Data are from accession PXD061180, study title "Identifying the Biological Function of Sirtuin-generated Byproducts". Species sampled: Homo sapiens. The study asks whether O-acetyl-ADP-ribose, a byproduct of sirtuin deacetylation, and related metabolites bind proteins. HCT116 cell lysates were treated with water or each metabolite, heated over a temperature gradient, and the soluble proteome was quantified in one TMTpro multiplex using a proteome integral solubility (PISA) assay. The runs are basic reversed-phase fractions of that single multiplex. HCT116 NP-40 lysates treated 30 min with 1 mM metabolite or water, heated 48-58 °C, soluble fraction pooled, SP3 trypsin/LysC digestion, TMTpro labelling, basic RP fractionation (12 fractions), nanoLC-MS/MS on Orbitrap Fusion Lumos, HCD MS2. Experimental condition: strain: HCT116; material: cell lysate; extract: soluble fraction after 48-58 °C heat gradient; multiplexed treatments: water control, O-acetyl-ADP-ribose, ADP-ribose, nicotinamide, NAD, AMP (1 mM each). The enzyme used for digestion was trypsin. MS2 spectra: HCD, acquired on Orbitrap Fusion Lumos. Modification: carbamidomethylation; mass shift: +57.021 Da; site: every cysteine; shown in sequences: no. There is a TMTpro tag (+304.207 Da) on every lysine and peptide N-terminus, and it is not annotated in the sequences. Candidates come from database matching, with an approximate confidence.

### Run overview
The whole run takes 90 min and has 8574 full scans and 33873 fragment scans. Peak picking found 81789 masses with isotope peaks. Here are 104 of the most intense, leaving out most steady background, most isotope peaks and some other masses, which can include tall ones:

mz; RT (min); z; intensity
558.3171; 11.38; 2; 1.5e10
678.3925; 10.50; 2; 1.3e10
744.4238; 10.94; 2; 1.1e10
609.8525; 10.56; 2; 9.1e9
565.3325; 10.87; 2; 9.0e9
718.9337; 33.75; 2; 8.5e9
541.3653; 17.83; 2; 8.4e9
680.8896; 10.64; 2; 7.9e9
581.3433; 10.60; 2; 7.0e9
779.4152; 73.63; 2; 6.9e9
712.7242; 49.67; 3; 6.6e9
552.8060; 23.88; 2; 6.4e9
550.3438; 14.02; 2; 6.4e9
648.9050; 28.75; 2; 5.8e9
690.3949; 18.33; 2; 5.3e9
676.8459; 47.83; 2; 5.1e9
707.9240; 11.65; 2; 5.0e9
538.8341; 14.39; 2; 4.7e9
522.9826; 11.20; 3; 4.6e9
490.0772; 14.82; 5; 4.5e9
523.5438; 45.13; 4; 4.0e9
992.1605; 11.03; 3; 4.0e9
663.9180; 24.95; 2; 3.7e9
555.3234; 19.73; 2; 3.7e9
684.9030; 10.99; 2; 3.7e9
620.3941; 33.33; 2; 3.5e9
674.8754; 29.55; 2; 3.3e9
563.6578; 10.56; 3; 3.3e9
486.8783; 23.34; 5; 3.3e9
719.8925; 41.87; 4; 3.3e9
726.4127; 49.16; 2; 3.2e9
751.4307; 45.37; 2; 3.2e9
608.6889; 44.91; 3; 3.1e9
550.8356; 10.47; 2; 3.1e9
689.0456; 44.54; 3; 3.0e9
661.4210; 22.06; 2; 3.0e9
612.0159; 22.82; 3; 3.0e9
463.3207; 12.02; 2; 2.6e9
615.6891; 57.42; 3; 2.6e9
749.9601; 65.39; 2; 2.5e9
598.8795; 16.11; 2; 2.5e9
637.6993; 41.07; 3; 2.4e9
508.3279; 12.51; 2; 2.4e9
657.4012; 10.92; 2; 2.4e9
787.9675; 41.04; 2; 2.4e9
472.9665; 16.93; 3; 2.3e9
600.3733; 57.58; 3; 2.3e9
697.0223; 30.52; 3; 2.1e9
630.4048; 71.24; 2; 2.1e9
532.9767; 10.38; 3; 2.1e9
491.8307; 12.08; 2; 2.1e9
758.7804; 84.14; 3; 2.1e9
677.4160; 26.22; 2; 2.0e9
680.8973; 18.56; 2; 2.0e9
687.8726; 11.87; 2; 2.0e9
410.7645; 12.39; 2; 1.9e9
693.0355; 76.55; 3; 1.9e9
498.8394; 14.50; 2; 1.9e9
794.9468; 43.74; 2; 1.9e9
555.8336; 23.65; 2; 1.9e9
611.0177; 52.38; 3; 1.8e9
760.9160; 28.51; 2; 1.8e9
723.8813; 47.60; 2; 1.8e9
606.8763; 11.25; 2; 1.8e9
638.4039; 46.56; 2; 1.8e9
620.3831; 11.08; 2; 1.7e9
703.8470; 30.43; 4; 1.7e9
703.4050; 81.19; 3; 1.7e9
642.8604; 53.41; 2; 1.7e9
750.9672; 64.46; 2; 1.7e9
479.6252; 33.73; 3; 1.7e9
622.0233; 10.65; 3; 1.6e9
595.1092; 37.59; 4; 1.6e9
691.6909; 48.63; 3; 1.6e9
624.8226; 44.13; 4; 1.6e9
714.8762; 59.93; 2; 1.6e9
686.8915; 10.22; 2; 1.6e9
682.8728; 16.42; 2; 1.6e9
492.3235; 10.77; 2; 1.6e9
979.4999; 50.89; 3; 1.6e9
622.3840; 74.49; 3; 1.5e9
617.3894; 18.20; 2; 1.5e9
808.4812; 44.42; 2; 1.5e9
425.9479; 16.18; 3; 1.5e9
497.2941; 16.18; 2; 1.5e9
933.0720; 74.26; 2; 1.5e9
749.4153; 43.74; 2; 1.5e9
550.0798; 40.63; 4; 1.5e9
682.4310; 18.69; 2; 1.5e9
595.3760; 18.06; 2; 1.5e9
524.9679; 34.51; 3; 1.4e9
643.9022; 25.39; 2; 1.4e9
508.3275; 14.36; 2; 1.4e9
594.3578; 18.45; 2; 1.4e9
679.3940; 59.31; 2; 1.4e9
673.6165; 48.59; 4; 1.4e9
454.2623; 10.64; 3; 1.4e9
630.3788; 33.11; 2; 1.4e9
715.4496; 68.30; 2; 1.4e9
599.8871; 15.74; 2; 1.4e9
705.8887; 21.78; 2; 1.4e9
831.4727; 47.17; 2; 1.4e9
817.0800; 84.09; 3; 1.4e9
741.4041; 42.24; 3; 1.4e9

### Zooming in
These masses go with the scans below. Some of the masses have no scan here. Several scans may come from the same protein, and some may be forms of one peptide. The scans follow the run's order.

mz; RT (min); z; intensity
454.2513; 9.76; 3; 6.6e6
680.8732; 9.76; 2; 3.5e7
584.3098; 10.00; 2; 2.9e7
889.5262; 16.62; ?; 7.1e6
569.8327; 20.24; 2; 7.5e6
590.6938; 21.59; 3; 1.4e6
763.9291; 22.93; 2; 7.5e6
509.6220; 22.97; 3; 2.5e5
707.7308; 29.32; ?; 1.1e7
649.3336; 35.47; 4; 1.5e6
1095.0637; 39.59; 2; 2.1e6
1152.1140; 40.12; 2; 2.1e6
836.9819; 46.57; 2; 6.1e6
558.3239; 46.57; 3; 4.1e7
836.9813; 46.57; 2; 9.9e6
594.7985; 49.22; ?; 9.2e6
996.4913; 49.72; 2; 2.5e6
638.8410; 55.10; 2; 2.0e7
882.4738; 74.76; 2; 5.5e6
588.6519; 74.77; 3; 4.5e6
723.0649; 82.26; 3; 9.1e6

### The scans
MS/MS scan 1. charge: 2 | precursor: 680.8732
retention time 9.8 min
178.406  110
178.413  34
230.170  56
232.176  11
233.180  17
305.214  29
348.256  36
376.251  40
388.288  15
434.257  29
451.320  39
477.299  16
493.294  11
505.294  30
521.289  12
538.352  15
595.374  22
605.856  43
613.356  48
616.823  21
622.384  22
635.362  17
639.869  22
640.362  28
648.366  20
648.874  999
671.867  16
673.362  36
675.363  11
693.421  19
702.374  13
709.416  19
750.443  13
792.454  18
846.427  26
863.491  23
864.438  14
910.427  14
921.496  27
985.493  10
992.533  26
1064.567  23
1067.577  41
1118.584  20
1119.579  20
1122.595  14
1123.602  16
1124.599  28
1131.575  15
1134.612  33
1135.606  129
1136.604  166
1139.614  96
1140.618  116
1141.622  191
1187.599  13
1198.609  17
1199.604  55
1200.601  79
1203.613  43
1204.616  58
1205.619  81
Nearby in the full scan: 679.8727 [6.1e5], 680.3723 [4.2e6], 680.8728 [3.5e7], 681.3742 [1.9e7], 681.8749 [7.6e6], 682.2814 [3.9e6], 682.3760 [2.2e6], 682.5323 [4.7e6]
Suggested sequence: AEM(+15.99)NGSK, probable, 90%
Protein: Epithelial cell adhesion molecule (EPCAM, P16422)
Fragment ions:
451.32 → y1
538.35 → y2
595.37 → y3
709.42 → y4
985.49 → y6
376.25 → b1
505.29 → b2
910.43 → b6
792.45 → y5-CH4SO
921.50 → y6-CH4SO
702.37 → b4-CH4SO
846.43 → b6-CH4SO
348.26 → a1
477.30 → a2
648.87 → prec-CH4SO++
671.87 → prec-H2O++
305.21 → whole tag

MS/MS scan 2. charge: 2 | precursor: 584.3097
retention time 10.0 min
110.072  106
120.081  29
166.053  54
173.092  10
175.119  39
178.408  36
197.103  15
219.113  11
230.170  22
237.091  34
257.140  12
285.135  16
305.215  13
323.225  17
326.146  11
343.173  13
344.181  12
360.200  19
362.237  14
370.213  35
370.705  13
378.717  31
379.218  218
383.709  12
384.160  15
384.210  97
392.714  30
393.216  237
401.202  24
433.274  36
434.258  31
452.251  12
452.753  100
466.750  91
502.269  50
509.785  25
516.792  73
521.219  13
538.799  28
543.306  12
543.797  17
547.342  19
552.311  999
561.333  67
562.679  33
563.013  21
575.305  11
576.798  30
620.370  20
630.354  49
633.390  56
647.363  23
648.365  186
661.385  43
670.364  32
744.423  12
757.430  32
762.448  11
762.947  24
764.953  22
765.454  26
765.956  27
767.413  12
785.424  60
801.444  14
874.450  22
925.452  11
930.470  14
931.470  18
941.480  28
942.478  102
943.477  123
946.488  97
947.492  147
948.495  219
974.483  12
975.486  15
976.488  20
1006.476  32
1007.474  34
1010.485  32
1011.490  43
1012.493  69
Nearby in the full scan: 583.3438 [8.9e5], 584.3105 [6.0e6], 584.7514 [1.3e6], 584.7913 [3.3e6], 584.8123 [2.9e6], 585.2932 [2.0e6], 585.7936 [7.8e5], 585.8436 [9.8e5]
Suggested sequence: ELNM(+15.99)GQR, probable, 90%
Protein: Medium-chain specific acyl-CoA dehydrogenase, mitochondrial (ACADM, P11310)
Fragment ions:
175.12 → y1
360.20 → y3
434.26 → b1
547.34 → b2
661.39 → b3
343.17 → y3-NH3
670.36 → y6-CH4SO
744.42 → b4-CH4SO
801.44 → b5-CH4SO
975.49 → b6-H2O
633.39 → a3
552.31 → prec-CH4SO++
575.31 → prec-H2O++
305.22 → whole tag

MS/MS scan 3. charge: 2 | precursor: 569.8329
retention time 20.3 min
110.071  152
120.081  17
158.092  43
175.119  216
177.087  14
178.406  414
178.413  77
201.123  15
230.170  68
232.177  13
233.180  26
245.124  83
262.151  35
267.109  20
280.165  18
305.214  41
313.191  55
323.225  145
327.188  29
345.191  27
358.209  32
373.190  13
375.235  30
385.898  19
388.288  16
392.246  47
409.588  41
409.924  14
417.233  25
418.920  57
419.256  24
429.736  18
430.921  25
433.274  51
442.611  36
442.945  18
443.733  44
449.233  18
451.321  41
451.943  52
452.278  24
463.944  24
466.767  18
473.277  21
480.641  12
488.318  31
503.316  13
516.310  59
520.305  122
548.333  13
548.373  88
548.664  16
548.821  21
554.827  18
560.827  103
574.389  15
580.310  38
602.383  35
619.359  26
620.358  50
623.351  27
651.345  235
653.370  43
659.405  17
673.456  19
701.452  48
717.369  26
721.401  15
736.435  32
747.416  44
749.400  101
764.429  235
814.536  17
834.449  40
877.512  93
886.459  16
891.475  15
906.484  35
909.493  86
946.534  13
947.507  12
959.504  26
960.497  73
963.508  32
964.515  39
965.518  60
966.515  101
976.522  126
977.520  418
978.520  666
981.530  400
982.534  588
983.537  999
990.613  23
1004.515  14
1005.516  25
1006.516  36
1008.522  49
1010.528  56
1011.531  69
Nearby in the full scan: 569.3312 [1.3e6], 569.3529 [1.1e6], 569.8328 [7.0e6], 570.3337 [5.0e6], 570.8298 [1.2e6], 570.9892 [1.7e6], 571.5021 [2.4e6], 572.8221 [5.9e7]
Suggested sequence: SQMLLSR, confident, 99%
Protein: Protein NipSnap homolog 1 (NIPSNAP1, Q9BPW8)
Fragment ions:
175.12 → y1
262.15 → y2
375.24 → y3
488.32 → y4
619.36 → y5
747.42 → y6
392.25 → b1
520.31 → b2
651.35 → b3
764.43 → b4
877.51 → b5
158.09 → y1-NH3
245.12 → y2-NH3
358.21 → y3-NH3
946.53 → b6-H2O
623.35 → a3
736.44 → a4
560.83 → prec-H2O++
305.21 → whole tag

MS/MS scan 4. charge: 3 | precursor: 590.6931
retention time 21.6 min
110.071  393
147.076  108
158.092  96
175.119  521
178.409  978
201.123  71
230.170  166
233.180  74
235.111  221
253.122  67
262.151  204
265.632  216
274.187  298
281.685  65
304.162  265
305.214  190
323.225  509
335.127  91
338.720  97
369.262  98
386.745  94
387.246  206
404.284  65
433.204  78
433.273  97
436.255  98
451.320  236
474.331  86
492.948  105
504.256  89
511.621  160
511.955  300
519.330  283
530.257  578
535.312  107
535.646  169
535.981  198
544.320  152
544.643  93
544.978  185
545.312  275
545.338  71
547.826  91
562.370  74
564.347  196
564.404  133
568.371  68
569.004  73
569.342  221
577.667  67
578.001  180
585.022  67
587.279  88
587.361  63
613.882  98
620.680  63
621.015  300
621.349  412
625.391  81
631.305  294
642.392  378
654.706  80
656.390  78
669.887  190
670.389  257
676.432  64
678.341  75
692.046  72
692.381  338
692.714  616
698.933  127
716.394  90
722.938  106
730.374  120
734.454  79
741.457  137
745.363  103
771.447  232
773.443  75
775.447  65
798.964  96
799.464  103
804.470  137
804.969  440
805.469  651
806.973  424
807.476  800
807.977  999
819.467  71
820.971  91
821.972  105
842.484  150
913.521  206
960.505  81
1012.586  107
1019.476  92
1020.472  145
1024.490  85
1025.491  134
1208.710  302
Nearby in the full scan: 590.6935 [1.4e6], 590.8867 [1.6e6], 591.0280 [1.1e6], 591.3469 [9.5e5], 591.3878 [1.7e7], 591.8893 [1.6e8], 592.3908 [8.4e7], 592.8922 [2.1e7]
Suggested sequence: TRPVVAAGAVGLAQR, confident, 99%
Protein: Medium-chain specific acyl-CoA dehydrogenase, mitochondrial (ACADM, P11310)
Fragment ions:
175.12 → y1
544.32 → y5
771.45 → y8
842.48 → y9
913.52 → y10
1012.59 → y11
1208.71 → y13
281.69 → b2++
564.35 → b9++
613.88 → b10++
642.39 → b11++
698.93 → b12++
734.45 → b13++
158.09 → y1-NH3
545.34 → b2-NH3
741.46 → b4-NH3
585.02 → prec-NH3+++
305.21 → whole tag

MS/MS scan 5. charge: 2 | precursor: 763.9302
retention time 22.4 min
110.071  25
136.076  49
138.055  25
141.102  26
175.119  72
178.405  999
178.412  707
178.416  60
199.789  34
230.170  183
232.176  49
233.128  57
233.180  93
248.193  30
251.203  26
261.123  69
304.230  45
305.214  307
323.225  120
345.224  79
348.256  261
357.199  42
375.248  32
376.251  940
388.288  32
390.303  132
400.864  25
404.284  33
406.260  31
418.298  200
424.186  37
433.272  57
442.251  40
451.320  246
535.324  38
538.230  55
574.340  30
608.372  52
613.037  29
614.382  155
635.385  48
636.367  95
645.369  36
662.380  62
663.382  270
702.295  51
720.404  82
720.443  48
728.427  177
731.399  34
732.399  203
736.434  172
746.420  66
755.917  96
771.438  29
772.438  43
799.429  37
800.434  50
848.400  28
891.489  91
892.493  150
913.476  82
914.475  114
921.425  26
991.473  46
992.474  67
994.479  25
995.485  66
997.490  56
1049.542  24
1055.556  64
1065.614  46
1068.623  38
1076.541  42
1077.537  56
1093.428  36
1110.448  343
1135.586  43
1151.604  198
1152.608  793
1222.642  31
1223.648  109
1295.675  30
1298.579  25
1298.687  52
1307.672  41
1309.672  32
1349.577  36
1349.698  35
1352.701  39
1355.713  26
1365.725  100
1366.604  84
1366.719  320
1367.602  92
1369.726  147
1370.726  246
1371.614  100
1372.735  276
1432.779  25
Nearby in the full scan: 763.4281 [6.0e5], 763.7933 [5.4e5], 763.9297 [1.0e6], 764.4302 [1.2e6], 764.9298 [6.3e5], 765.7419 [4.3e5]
Suggested sequence: APYYNYK, confident, 98%
Protein: Di-N-acetylchitobiase (CTBS, Q01459)
Fragment ions:
451.32 → y1
614.38 → y2
728.43 → y3
891.49 → y4
1151.60 → y6
376.25 → b1
636.37 → b3
799.43 → b4
913.48 → b5
1076.54 → b6
348.26 → a1
608.37 → a3
771.44 → a4
424.19 → int PYY
538.23 → int PYYN
136.08 → Y immonium
305.21 → whole tag
1077.54 → b6 isotope

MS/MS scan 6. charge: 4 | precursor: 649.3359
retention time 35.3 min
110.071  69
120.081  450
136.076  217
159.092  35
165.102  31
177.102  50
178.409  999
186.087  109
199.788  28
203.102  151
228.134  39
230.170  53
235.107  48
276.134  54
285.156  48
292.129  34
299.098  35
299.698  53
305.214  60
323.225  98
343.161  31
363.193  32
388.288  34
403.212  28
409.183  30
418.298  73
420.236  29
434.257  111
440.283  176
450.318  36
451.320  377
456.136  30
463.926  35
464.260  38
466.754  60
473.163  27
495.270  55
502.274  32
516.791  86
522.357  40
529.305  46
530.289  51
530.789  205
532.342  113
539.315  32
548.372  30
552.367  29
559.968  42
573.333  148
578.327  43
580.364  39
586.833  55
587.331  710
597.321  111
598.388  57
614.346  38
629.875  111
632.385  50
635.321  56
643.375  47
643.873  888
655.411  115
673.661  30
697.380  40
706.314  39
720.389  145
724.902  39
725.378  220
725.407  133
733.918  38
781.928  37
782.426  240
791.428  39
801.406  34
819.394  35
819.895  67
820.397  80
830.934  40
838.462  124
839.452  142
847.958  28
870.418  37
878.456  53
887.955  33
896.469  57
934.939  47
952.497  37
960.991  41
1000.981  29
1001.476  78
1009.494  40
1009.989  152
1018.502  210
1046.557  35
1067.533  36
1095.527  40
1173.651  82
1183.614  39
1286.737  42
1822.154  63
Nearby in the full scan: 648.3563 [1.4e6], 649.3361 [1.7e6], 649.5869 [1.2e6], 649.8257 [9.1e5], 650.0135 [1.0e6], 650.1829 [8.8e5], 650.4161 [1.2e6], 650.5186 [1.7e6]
Suggested sequence: LNPTW(+15.99)NHPDQDTEAGFK, likely, 65%; LNP(+15.99)TWNHPDQDTEAGFK, unlikely, 5%; anything else, unlikely, 30%
The fragments leave the site open.
Protein: MYG1 exonuclease (MYG1, Q9HB07), if the peptide is right
Fragment ions for the leading candidate:
451.32 → y1
598.39 → y2
299.70 → y2++
655.41 → y3
418.30 → b1
532.34 → b2
1046.56 → b6
1183.61 → b7
819.90 → b11++
870.42 → b12++
934.94 → b13++
838.46 → y5-NH3
110.07 → H immonium
120.08 → F immonium
159.09 → W immonium
305.21 → whole tag
820.40 → b11++ isotope

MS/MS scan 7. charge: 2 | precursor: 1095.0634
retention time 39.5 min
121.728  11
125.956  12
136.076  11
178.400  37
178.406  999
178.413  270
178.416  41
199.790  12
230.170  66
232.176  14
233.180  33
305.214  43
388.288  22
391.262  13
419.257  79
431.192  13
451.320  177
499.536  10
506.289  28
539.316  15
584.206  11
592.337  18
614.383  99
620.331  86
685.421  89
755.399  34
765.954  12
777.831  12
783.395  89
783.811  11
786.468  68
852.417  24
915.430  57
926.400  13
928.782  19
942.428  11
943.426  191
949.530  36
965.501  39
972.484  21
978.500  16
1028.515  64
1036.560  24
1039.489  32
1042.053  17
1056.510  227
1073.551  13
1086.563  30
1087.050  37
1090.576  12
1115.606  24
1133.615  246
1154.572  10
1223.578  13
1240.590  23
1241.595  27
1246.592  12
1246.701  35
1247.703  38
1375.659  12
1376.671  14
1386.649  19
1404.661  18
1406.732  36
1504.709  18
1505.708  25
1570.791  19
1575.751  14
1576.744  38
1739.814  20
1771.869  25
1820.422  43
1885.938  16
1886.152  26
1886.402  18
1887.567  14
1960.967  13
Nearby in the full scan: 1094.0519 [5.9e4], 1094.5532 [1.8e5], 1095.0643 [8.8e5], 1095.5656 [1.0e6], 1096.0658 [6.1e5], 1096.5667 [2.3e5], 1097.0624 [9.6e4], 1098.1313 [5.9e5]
Suggested sequence: NSNYCLPSYTAYK, confident, 99%
Protein: Ubiquitin carboxyl-terminal hydrolase 15 (USP15, Q9Y4E8)
Fragment ions:
451.32 → y1
614.38 → y2
685.42 → y3
786.47 → y4
949.53 → y5
1036.56 → y6
1133.62 → y7
1246.70 → y8
1406.73 → y9
419.26 → b1
506.29 → b2
620.33 → b3
783.40 → b4
943.43 → b5
1056.51 → b6
1240.59 → b8
1504.71 → b10
1575.75 → b11
1115.61 → y7-H2O
926.40 → b5-NH3
1039.49 → b6-NH3
1223.58 → b8-NH3
391.26 → a1
592.34 → a3
755.40 → a4
915.43 → a5
1028.52 → a6
136.08 → Y immonium
305.21 → whole tag
1241.60 → b8 isotope
1247.70 → y8 isotope
1505.71 → b10 isotope

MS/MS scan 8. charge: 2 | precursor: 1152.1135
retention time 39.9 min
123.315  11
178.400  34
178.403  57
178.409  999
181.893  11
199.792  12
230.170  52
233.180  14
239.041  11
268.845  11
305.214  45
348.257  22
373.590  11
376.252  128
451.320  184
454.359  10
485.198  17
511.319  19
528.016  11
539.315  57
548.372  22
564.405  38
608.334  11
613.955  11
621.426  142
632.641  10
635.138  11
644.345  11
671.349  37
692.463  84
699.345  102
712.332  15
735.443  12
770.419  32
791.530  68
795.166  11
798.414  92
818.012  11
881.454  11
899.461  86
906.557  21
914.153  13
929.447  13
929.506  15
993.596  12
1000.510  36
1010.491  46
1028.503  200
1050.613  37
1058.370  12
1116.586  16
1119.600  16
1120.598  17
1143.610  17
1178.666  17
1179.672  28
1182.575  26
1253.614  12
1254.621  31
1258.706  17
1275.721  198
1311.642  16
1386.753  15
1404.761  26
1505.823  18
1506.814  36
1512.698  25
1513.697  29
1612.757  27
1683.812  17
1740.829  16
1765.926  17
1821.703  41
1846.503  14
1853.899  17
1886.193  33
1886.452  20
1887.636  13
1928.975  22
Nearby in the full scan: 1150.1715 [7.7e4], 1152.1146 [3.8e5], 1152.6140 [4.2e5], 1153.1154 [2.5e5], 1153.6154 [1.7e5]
Suggested sequence: AYCVTEPGAGSDVAGIK, confident, 99%
Protein: Medium-chain specific acyl-CoA dehydrogenase, mitochondrial (ACADM, P11310)
Fragment ions:
451.32 → y1
564.41 → y2
621.43 → y3
692.46 → y4
791.53 → y5
906.56 → y6
993.60 → y7
1050.61 → y8
1178.67 → y10
1275.72 → y11
1404.76 → y12
1505.82 → y13
376.25 → b1
539.32 → b2
699.35 → b3
798.41 → b4
899.46 → b5
1028.50 → b6
1182.58 → b8
1253.61 → b9
1512.70 → b12
1258.71 → y11-NH3
1386.75 → y12-H2O
881.45 → b5-H2O
1010.49 → b6-H2O
348.26 → a1
511.32 → a2
671.35 → a3
770.42 → a4
1000.51 → a6
1143.61 → prec-NH3++
485.20 → int PGAGSD
305.21 → whole tag
1513.70 → b12 isotope

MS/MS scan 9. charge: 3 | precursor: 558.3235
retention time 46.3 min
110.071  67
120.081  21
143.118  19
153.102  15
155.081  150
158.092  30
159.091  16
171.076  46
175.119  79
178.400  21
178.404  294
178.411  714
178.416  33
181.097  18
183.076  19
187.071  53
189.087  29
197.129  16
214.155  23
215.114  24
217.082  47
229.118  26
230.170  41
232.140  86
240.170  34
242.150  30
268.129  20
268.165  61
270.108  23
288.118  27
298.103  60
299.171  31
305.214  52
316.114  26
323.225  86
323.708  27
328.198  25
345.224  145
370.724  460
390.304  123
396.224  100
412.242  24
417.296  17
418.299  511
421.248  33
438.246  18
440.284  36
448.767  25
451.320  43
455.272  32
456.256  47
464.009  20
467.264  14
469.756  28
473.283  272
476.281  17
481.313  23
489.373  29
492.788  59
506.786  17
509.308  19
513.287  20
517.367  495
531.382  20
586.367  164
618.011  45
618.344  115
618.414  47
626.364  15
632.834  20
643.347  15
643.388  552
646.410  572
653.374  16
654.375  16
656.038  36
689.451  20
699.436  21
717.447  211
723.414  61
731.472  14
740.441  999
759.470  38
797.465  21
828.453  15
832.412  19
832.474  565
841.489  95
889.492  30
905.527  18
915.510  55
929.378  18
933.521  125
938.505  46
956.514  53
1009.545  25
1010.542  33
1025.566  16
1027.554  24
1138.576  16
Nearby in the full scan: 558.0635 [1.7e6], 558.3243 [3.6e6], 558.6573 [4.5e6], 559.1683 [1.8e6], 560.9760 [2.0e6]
Suggested sequence: IVEADTPGIQIGR, confident, 99%
Protein: Medium-chain specific acyl-CoA dehydrogenase, mitochondrial (ACADM, P11310)
Fragment ions:
175.12 → y1
232.14 → y2
345.22 → y3
473.28 → y4
586.37 → y5
643.39 → y6
740.44 → y7
370.72 → y7++
841.49 → y8
421.25 → y8++
956.51 → y9
1027.55 → y10
418.30 → b1
517.37 → b2
646.41 → b3
717.45 → b4
832.47 → b5
933.52 → b6
158.09 → y1-NH3
215.11 → y2-NH3
328.20 → y3-NH3
455.27 → y4-H2O
456.26 → y4-NH3
626.36 → y6-NH3
723.41 → y7-NH3
412.24 → y8-H2O++
938.51 → y9-H2O
469.76 → y9-H2O++
1009.55 → y10-H2O
1138.58 → y11-H2O
699.44 → b4-H2O
915.51 → b6-H2O
390.30 → a1
489.37 → a2
618.41 → a3
689.45 → a4
905.53 → a6
155.08 → int PG
187.07 → int AD
189.09 → int DT-CO
214.16 → int IQ-CO
217.08 → int DT
229.12 → int VE
242.15 → int IQ
268.17 → int PGI
270.11 → int ADT-H2O
288.12 → int ADT
298.10 → int EAD-H2O
299.17 → int GIQ
316.11 → int EAD
396.22 → int PGIQ
509.31 → int PGIQI
305.21 → whole tag

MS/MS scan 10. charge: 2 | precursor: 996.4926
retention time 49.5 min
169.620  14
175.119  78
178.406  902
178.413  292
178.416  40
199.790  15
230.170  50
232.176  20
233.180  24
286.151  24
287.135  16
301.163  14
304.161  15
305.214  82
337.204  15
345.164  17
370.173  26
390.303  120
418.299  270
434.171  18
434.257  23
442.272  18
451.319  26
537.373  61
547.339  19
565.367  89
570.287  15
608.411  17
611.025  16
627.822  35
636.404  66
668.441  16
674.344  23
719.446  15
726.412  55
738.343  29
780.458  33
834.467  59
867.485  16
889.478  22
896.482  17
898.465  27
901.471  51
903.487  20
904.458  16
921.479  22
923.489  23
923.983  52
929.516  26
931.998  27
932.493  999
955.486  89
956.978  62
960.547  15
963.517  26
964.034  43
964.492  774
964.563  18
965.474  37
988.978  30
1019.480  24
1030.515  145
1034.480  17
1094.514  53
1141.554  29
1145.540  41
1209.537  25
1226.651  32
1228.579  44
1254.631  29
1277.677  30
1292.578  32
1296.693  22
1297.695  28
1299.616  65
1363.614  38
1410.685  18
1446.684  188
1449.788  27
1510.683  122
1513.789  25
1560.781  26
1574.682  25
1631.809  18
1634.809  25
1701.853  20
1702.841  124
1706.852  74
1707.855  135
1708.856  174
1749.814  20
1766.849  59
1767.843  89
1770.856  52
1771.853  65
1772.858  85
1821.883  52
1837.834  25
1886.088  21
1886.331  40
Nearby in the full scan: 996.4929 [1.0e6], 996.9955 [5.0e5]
Suggested sequence: IFAM(+15.99)DENLSSIM(+15.99)ER, probable, 90%
Protein: Ubiquitin carboxyl-terminal hydrolase 15 (USP15, Q9Y4E8)
Fragment ions:
175.12 → y1
304.16 → y2
738.34 → y6
965.47 → y8
1094.51 → y9
1209.54 → y10
1574.68 → y13
418.30 → b1
565.37 → b2
636.40 → b3
898.47 → b5
1141.55 → b7
1254.63 → b8
286.15 → y2-H2O
287.14 → y2-NH3
434.17 → y3-NH3
674.34 → y6-CH4SO
901.47 → y8-CH4SO
1030.52 → y9-CH4SO
1145.54 → y10-CH4SO
1292.58 → y11-CH4SO
1363.61 → y12-CH4SO
1510.68 → y13-CH4SO
834.47 → b5-CH4SO
1277.68 → b9-CH4SO
1410.69 → b10-H2O
390.30 → a1
537.37 → a2
608.41 → a3
964.49 → prec-CH4SO++
305.21 → whole tag

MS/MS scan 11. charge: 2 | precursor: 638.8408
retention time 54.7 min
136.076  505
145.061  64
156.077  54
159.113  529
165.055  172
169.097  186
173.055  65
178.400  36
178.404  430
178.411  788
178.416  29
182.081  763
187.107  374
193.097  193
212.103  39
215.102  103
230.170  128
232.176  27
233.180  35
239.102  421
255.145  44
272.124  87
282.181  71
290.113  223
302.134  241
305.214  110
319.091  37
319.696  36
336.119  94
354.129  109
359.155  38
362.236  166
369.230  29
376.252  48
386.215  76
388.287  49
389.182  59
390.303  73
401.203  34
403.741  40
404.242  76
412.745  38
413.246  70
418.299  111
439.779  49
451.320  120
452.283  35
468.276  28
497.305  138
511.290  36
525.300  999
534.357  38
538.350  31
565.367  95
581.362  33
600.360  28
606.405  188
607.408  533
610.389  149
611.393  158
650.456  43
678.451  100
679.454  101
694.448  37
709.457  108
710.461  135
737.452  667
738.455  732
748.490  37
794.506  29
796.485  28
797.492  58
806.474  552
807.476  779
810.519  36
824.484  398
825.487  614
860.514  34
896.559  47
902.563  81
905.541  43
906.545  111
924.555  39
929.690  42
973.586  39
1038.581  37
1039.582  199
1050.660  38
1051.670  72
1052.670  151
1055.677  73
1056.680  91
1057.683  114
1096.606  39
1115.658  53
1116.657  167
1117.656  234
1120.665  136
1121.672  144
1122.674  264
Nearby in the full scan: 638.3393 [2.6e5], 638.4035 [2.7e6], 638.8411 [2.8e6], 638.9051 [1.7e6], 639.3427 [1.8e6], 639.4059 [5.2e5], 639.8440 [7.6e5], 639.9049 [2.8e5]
Suggested sequence: GYLVSVDGY, confident, 99%
Protein: Small nuclear ribonucleoprotein F (SNRPF, P62306)
Fragment ions:
182.08 → y1
239.10 → y2
354.13 → y3
362.24 → b1
525.30 → b2
737.45 → b4
824.48 → b5
1038.58 → b7
336.12 → y3-H2O
806.47 → b5-H2O
905.54 → b6-H2O
497.31 → a2
610.39 → a3
709.46 → a4
796.49 → a5
272.12 → int VDG
302.13 → int SVD
359.16 → int SVDG
401.20 → int VSVD
136.08 → Y immonium
305.21 → whole tag

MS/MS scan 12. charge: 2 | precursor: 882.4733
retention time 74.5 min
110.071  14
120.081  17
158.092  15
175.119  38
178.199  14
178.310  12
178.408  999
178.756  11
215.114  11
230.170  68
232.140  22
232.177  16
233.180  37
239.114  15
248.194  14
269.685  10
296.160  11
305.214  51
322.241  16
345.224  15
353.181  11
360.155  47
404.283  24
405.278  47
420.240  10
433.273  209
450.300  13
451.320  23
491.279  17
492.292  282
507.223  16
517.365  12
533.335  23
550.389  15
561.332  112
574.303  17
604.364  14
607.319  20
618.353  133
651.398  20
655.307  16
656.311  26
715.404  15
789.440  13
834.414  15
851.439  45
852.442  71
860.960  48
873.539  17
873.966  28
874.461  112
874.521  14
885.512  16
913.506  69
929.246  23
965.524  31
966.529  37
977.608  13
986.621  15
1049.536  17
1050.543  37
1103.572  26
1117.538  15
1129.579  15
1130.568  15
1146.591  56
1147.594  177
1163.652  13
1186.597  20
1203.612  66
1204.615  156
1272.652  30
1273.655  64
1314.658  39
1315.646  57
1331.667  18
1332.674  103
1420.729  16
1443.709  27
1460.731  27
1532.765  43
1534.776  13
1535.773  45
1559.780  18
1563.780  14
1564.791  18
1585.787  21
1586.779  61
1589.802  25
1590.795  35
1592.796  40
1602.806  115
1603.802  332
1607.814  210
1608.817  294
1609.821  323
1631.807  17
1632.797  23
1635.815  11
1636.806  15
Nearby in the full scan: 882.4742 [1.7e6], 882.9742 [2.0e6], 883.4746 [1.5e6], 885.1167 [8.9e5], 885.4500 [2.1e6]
Suggested sequence: QQGPPTPFDFLGR, confident, 99%
Protein: RelA-associated inhibitor (PPP1R13L, Q8WUF5)
Fragment ions:
175.12 → y1
232.14 → y2
345.22 → y3
492.29 → y4
607.32 → y5
851.44 → y7
1049.54 → y9
1146.59 → y10
1203.61 → y11
1331.67 → y12
433.27 → b1
561.33 → b2
618.35 → b3
715.40 → b4
913.51 → b6
1272.65 → b9
158.09 → y1-NH3
215.11 → y2-NH3
834.41 → y7-NH3
1186.60 → y11-NH3
1314.66 → y12-NH3
405.28 → a1
533.34 → a2
885.51 → a6
873.97 → prec-NH3++
296.16 → int PPT
353.18 → int GPPT
360.16 → int PFD
507.22 → int PFDF
655.31 → int PPTPFD
120.08 → F immonium
305.21 → whole tag

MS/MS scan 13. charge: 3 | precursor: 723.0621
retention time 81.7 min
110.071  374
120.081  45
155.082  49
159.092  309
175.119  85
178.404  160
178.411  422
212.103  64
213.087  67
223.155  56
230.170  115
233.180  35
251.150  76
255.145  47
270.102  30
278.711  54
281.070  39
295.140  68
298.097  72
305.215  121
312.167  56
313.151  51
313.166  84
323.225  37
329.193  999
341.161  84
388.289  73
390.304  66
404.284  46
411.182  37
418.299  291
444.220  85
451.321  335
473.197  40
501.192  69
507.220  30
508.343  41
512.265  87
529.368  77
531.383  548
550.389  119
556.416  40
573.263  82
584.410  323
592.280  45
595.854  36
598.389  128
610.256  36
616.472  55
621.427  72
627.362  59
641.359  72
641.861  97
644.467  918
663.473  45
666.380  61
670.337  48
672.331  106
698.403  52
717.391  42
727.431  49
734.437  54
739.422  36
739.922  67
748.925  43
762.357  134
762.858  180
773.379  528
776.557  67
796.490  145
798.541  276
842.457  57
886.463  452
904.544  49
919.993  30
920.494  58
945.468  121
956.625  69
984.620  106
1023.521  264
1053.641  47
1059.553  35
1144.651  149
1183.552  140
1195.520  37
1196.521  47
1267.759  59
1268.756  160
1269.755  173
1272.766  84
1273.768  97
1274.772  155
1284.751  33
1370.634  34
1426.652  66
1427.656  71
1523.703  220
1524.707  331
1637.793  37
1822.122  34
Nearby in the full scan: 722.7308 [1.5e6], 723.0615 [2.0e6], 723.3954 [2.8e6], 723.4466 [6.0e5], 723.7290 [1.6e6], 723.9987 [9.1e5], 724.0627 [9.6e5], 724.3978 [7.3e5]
Suggested sequence: LLLPGWCHLTVEDGPR, confident, 99%
Protein: Neurochondrin (NCDN, Q9UBB6)
Fragment ions:
175.12 → y1
329.19 → y3
444.22 → y4
573.26 → y5
672.33 → y6
773.38 → y7
886.46 → y8
1023.52 → y9
512.27 → y9++
1183.55 → y10
592.28 → y10++
1426.65 → y12
1523.70 → y13
762.36 → y13++
418.30 → b1
531.38 → b2
644.47 → b3
798.54 → b5
984.62 → b6
1144.65 → b7
641.36 → b8++
919.99 → b13++
255.15 → y2-NH3
312.17 → y3-NH3
739.42 → b10-H2O++
390.30 → a1
616.47 → a3
956.63 → a6
717.39 → prec-NH3+++
155.08 → int PG
223.16 → int HL-CO
251.15 → int HL
270.10 → int CH-CO
298.10 → int CH
341.16 → int PGW
411.18 → int CHL
501.19 → int PGWC
110.07 → H immonium
159.09 → W immonium
305.22 → whole tag
641.86 → b8++ isotope
762.86 → y13++ isotope
920.49 → b13++ isotope
1427.66 → y12 isotope
1524.71 → y13 isotope

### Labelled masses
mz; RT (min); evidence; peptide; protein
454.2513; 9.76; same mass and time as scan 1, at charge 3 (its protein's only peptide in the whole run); AEM(+15.99)NGSK; EPCAM (rests on one peptide)
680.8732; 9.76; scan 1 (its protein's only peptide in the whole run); AEM(+15.99)NGSK; EPCAM (rests on one peptide)
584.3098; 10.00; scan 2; ELNM(+15.99)GQR; ACADM
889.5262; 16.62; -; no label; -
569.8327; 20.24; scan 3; SQMLLSR; NIPSNAP1
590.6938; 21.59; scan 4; TRPVVAAGAVGLAQR; ACADM
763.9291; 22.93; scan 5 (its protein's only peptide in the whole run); APYYNYK; CTBS (rests on one peptide)
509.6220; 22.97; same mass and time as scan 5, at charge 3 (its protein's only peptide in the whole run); APYYNYK; CTBS (rests on one peptide)
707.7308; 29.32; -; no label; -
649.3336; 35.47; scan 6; LNPTW(+15.99)NHPDQDTEAGFK (uncertain); MYG1, if the peptide is right
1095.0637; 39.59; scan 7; NSNYCLPSYTAYK; USP15
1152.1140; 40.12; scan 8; AYCVTEPGAGSDVAGIK; ACADM
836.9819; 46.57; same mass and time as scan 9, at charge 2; IVEADTPGIQIGR; ACADM
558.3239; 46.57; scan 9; IVEADTPGIQIGR; ACADM
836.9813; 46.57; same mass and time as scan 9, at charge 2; IVEADTPGIQIGR; ACADM
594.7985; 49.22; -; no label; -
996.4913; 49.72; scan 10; IFAM(+15.99)DENLSSIM(+15.99)ER; USP15
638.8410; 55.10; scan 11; GYLVSVDGY; SNRPF
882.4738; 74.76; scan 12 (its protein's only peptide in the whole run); QQGPPTPFDFLGR; PPP1R13L (rests on one peptide)
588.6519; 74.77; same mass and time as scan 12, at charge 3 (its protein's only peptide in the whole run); QQGPPTPFDFLGR; PPP1R13L (rests on one peptide)
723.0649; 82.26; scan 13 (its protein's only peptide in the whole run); LLLPGWCHLTVEDGPR; NCDN (rests on one peptide)

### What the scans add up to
- Scans 2, 4, 8 and 9: 4 peptides of Medium-chain specific acyl-CoA dehydrogenase, mitochondrial (ACADM, P11310). These scans cover residues 157-173, 223-235, 237-243 and 280-294 of its 421 residues.
- Scans 7 and 10: 2 peptides of Ubiquitin carboxyl-terminal hydrolase 15 (USP15, Q9Y4E8). These scans cover residues 260-272 and 533-546 of its 981 residues.